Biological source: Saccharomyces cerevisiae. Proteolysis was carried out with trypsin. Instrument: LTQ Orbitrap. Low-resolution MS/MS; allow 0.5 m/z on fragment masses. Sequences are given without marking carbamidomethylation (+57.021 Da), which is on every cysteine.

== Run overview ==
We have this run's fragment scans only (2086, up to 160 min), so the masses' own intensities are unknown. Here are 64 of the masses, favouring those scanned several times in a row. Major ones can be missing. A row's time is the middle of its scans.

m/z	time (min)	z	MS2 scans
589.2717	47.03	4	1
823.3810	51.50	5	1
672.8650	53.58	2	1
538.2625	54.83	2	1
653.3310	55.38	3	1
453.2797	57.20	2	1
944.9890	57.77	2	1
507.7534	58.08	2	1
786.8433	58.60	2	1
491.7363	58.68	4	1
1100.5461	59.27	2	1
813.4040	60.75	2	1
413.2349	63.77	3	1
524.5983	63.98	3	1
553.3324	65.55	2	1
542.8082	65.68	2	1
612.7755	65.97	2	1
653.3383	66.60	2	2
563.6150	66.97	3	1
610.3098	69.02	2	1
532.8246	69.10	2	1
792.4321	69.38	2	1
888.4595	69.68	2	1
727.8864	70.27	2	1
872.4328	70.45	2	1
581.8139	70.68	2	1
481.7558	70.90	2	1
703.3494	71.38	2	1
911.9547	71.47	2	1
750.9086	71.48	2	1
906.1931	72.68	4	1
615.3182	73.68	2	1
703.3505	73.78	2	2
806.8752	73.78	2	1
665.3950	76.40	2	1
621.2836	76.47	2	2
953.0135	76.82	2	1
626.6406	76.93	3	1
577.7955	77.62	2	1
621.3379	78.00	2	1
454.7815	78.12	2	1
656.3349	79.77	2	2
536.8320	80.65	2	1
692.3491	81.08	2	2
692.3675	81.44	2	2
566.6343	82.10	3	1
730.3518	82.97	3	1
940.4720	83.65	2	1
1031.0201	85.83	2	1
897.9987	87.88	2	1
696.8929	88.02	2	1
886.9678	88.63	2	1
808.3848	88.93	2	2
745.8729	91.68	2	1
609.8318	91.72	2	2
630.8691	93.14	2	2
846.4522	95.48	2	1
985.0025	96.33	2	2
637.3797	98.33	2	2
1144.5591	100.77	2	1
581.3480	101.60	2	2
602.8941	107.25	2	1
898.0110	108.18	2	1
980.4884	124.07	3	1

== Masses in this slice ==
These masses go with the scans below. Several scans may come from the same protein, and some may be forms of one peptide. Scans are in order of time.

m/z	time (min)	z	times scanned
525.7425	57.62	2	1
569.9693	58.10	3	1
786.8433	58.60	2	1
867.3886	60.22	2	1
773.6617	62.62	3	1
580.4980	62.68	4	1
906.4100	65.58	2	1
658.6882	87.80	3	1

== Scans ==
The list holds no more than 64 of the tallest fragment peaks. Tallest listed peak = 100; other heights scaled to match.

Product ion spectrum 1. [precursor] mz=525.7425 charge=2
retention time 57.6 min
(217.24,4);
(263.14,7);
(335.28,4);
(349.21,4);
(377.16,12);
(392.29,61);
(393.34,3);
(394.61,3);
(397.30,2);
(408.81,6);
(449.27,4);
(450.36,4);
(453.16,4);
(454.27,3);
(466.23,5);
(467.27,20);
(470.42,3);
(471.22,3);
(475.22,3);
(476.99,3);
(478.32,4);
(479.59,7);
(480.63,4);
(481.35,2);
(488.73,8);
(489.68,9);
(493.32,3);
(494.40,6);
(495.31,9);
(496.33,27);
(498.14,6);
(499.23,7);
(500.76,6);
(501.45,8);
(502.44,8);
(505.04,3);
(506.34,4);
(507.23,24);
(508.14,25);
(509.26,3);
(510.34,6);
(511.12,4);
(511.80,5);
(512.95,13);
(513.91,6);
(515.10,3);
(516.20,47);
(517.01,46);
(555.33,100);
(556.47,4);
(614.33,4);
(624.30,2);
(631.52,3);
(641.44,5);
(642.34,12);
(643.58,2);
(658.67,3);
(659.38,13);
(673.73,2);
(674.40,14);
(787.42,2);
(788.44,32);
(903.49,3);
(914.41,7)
Ranking: none found

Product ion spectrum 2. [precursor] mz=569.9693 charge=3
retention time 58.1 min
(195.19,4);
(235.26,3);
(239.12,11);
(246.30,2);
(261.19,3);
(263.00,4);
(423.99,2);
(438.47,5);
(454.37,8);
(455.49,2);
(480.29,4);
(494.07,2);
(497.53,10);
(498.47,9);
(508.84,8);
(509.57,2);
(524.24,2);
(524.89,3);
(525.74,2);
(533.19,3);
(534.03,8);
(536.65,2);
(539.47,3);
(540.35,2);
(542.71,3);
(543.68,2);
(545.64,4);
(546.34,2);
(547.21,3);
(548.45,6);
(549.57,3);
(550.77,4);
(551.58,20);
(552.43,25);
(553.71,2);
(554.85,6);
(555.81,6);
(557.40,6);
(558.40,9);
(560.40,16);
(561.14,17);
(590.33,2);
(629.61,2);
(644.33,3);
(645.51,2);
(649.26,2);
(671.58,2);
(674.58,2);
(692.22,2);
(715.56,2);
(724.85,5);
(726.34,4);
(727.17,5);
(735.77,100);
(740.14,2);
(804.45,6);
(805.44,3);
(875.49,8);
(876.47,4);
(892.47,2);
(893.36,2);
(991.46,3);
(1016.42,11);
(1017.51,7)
Ranking:
1. THPDKIPESLSLENK	strong
From: Auxilin-like clathrin uncoating factor SWA2 (SWA2, Q06677)
Peak annotations: 239.12 (b2) | 261.19 (y2) | 508.84 (y9^2) | 561.14 (b5-H2O) | 590.33 (y5) | 735.77 (y13^2) | 1016.42 (y9) | 1017.51 (y9+i)

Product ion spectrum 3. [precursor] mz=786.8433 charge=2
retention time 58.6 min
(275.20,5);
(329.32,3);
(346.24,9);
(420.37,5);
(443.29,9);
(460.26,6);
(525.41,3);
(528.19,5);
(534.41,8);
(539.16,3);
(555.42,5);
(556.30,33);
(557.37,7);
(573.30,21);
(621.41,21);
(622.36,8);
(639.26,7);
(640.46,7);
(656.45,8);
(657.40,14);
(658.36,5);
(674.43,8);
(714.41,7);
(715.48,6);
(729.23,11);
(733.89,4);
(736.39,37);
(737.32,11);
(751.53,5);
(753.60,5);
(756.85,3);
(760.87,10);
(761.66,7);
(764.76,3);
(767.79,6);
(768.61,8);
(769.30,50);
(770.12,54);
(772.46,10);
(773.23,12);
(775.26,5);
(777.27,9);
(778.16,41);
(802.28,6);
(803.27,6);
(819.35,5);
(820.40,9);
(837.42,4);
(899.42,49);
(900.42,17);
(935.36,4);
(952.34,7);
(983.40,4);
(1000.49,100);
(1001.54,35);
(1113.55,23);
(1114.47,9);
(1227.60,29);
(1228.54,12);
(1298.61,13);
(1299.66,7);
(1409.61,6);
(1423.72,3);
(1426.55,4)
Ranking:
1. CNANLTYDSNCLK	very strong
From: Ribosomal lysine N-methyltransferase 4 (RKM4, Q12504)
Peak annotations: 275.20 (b2) | 346.24 (b3) | 420.37 (y3) | 443.29 (b4-NH3) | 460.26 (b4) | 534.41 (y4) | 555.42 (b5-H2O) | 556.30 (b5-NH3) | 573.30 (b5) | 621.41 (y5) | 622.36 (y5+i) | 656.45 (b6-H2O) | 657.40 (b6-NH3) | 658.36 (b6-NH3+i) | 674.43 (b6) | 736.39 (y6) | 737.32 (y6+i) | 778.16 (parent-H2O^2) | 819.35 (b7-H2O) | 820.40 (b7-NH3) | 837.42 (b7) | 899.42 (y7) | 900.42 (y7+i) | 935.36 (b8-NH3) | 952.34 (b8) | 983.40 (y8-NH3) | 1000.49 (y8) | 1001.54 (y8+i) | 1113.55 (y9) | 1114.47 (y9+i) | 1227.60 (y10) | 1228.54 (y10+i) | 1298.61 (y11) | 1299.66 (y11+i) | 1409.61 (b12-NH3) | 1426.55 (b12)

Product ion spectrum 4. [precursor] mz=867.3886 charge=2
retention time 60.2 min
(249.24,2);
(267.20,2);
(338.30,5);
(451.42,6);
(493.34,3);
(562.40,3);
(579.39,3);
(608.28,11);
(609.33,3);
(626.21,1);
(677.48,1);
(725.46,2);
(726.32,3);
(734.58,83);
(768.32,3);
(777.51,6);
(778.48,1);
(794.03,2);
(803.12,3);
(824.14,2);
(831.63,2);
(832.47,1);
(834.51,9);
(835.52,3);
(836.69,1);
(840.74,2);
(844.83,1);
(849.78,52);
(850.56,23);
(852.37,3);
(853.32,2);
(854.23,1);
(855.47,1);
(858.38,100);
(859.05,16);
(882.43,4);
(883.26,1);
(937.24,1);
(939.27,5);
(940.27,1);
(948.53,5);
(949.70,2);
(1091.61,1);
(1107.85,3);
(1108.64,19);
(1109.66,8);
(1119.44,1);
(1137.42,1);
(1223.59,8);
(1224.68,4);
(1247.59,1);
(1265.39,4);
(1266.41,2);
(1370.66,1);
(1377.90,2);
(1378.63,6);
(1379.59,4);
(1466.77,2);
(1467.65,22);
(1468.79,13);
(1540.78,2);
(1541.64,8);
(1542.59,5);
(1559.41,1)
Ranking:
1. EHPFDCNGPTQIYR	very strong
From: Low specificity L-threonine aldolase (GLY1, P37303)
Peak annotations: 267.20 (b2) | 338.30 (y2) | 451.42 (y3) | 493.34 (b4-H2O) | 562.40 (y4-NH3) | 579.39 (y4) | 608.28 (b5-H2O) | 725.46 (y12-H2O^2) | 734.58 (y12^2) | 768.32 (b6-H2O) | 777.51 (y6) | 778.48 (y6+i) | 803.12 (y13^2) | 834.51 (y7) | 835.52 (y7+i) | 858.38 (parent-H2O^2) | 882.43 (b7-H2O) | 883.26 (b7-H2O+i) | 939.27 (b8-H2O) | 940.27 (b8-H2O+i) | 948.53 (y8) | 949.70 (y8+i) | 1108.64 (y9) | 1109.66 (y9+i) | 1223.59 (y10) | 1224.68 (y10+i) | 1378.63 (b12-H2O) | 1467.65 (y12) | 1468.79 (y12+i) | 1541.64 (b13-H2O) | 1542.59 (b13-H2O+i)

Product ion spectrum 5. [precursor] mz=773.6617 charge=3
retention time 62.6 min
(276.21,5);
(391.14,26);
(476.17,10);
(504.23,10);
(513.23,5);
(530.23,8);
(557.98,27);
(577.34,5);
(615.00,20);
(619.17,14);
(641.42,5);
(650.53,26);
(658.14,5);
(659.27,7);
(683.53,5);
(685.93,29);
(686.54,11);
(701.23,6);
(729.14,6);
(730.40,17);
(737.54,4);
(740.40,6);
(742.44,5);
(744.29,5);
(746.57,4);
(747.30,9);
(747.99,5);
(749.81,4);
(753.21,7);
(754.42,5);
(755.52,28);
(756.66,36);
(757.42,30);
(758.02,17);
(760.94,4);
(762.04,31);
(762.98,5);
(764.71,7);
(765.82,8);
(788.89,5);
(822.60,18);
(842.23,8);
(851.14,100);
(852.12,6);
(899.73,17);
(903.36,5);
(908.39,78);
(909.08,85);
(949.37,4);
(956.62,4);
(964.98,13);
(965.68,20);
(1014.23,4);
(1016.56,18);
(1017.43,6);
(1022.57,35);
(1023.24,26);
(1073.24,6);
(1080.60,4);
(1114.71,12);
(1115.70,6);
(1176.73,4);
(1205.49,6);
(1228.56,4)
Ranking:
1. CDDIDGLCAANPNYYAGHHR	very strong
From: Protein ZPS1 (ZPS1, Q12512)
Peak annotations: 276.21 (b2) | 391.14 (b3) | 476.17 (a4) | 504.23 (b4) | 557.98 (y9^2) | 577.34 (y5) | 615.00 (y10^2) | 619.17 (b5) | 650.53 (y11^2) | 685.93 (y12^2) | 740.40 (y6) | 765.82 (y13^2) | 822.60 (y14^2) | 851.14 (y15^2) | 903.36 (y7) | 908.39 (y16^2) | 949.37 (b8) | 964.98 (y17^2) | 1022.57 (y18^2) | 1114.71 (y9) | 1115.70 (y9+i) | 1205.49 (b11) | 1228.56 (y10)

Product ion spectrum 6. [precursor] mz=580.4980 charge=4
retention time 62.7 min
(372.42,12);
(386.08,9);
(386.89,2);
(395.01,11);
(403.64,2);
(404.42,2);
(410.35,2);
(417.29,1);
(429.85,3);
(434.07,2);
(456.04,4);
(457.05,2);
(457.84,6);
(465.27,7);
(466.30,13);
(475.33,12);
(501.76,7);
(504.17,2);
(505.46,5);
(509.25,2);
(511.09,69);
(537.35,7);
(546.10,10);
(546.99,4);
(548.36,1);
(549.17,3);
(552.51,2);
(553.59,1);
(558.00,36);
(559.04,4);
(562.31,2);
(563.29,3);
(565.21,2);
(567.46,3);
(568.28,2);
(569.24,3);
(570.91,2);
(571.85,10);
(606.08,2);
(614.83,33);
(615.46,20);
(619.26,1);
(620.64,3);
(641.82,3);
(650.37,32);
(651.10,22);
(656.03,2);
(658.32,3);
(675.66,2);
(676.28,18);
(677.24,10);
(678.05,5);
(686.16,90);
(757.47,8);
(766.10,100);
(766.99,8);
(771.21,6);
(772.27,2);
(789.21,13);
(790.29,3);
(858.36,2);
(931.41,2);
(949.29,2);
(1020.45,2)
The same neutral mass as scan 5, in a different charge state and at about the same time. The peaks in common include that scan's b4, b8, y9^2, y10^2, y11^2, y12^2 and y13^2.
Ranking:
1. CDDIDGLCAANPNYYAGHHR	strong
From: Protein ZPS1 (ZPS1, Q12512)
Peak annotations: 475.33 (b8^2) | 504.17 (b4) | 511.09 (y13^3) | 546.10 (b10^2) | 558.00 (y9^2) | 614.83 (y10^2) | 650.37 (y11^2) | 676.28 (b6) | 677.24 (b6+i) | 686.16 (y12^2) | 766.10 (y13^2) | 789.21 (b7) | 931.41 (b8-H2O) | 949.29 (b8) | 1020.45 (b9)

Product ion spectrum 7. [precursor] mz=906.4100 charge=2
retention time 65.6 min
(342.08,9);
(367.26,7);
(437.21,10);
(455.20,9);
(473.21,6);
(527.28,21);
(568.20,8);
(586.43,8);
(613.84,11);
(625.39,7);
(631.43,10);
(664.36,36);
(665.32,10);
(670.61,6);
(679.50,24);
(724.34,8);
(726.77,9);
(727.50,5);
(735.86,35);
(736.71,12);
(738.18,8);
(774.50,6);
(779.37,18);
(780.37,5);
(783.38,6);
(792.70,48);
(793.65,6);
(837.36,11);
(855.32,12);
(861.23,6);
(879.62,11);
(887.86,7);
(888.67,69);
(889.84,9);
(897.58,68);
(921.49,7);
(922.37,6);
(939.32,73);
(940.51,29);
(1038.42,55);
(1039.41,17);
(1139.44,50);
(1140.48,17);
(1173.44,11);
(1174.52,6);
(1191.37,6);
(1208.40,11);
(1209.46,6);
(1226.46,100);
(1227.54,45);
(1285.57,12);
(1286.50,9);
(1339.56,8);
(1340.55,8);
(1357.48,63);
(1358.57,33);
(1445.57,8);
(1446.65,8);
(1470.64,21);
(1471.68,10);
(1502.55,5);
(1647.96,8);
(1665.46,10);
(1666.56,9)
Ranking:
1. EVIIMSTVCDHCGYK	very strong
From: Zinc finger chaperone ZPR1 (ZPR1, P53303)
Peak annotations: 342.08 (b3) | 367.26 (y3) | 437.21 (b4-H2O) | 455.20 (b4) | 527.28 (y4) | 568.20 (b5-H2O) | 586.43 (b5) | 613.84 (y10^2) | 664.36 (y5) | 665.32 (y5+i) | 679.50 (y11^2) | 726.77 (y12-H2O^2) | 735.86 (y12^2) | 774.50 (b7) | 779.37 (y6) | 780.37 (y6+i) | 783.38 (y13-H2O^2) | 792.70 (y13^2) | 897.58 (parent-H2O^2) | 939.32 (y7) | 940.51 (y7+i) | 1038.42 (y8) | 1039.41 (y8+i) | 1139.44 (y9) | 1140.48 (y9+i) | 1208.40 (y10-H2O) | 1226.46 (y10) | 1227.54 (y10+i) | 1285.57 (b11) | 1286.50 (b11+i) | 1339.56 (y11-H2O) | 1357.48 (y11) | 1358.57 (y11+i) | 1445.57 (b12) | 1446.65 (b12+i) | 1470.64 (y12) | 1471.68 (y12+i) | 1502.55 (b13)

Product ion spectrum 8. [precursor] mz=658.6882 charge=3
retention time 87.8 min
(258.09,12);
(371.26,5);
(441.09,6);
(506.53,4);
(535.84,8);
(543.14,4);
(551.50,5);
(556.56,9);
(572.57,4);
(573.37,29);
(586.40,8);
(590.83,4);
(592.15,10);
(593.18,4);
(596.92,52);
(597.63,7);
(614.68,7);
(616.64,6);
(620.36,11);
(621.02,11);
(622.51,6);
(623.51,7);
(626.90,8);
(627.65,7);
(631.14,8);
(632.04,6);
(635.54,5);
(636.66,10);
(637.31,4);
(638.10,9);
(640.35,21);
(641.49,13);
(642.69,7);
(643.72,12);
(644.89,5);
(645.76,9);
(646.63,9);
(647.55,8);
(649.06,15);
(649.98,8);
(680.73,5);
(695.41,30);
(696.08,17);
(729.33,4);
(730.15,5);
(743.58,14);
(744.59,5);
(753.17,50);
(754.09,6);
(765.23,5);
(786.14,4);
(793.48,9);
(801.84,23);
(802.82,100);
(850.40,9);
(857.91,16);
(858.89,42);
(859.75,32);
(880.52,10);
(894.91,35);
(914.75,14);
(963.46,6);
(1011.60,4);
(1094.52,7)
Ranking:
1. DAALVDHGALMHELQLIK	very strong
From: Probable lipase MIL1 (MIL1, P43564)
Peak annotations: 258.09 (b3) | 371.26 (b4) | 573.37 (y15^3) | 596.92 (y16^3) | 620.36 (y17^3) | 626.90 (y11^2) | 680.73 (b13^2) | 695.41 (y12^2) | 743.58 (y6) | 744.59 (y6+i) | 753.17 (y13^2) | 801.84 (b15^2) | 802.82 (y14^2) | 850.40 (b9) | 857.91 (b16^2) | 858.89 (y15^2) | 880.52 (y7) | 894.91 (y16^2) | 914.75 (b17^2) | 963.46 (b10) | 1011.60 (y8) | 1094.52 (b11)

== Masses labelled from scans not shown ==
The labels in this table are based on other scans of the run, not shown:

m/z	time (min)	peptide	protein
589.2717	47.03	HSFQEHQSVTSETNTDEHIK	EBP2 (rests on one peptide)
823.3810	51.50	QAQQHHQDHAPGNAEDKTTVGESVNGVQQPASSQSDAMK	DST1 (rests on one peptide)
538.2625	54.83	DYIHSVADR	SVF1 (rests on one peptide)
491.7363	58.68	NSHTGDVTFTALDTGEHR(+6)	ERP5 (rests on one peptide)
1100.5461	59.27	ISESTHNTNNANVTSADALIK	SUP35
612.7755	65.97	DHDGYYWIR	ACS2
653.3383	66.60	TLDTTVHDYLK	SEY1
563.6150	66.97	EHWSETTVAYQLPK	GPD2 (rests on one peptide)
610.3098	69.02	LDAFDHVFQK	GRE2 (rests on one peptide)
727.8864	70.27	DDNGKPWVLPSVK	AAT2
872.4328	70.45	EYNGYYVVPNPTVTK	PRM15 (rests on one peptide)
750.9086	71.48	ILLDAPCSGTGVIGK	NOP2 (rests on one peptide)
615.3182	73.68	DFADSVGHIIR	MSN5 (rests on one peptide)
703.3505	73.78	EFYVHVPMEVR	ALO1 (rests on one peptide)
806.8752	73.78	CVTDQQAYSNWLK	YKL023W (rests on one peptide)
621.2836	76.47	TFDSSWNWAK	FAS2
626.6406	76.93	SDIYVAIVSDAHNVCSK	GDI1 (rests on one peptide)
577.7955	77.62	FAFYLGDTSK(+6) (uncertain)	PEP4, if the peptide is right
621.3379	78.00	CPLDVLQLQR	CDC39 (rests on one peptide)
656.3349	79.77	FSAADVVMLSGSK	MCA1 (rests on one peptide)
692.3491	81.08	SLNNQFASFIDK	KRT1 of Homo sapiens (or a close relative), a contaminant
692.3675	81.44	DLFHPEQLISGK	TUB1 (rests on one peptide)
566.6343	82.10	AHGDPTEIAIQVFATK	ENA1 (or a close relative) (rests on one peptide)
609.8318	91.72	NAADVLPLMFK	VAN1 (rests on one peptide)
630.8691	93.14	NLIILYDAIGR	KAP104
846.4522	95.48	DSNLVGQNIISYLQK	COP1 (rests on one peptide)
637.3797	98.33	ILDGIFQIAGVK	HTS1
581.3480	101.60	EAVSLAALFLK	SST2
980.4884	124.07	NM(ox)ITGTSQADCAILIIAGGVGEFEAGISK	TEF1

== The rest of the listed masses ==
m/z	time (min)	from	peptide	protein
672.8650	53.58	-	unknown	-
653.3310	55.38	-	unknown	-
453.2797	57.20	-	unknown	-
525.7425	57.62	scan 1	unknown	-
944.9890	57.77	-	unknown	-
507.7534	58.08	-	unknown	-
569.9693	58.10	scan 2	THPDKIPESLSLENK	SWA2
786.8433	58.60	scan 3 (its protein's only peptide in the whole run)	CNANLTYDSNCLK	RKM4 (rests on one peptide)
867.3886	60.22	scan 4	EHPFDCNGPTQIYR	GLY1
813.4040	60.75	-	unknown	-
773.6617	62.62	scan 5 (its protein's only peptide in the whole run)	CDDIDGLCAANPNYYAGHHR	ZPS1 (rests on one peptide)
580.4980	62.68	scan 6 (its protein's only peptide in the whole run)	CDDIDGLCAANPNYYAGHHR	ZPS1 (rests on one peptide)
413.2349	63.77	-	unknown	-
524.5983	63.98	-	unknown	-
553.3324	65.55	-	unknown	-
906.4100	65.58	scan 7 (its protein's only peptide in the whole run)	EVIIMSTVCDHCGYK	ZPR1 (rests on one peptide)
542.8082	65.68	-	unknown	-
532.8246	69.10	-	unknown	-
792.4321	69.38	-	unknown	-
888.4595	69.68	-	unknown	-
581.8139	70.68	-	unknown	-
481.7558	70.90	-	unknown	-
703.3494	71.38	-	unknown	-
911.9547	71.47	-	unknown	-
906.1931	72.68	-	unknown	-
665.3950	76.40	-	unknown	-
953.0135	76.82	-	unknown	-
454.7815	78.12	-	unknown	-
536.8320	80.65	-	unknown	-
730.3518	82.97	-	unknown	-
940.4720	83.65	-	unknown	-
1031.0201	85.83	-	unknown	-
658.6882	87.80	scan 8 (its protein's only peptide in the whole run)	DAALVDHGALMHELQLIK	MIL1 (rests on one peptide)
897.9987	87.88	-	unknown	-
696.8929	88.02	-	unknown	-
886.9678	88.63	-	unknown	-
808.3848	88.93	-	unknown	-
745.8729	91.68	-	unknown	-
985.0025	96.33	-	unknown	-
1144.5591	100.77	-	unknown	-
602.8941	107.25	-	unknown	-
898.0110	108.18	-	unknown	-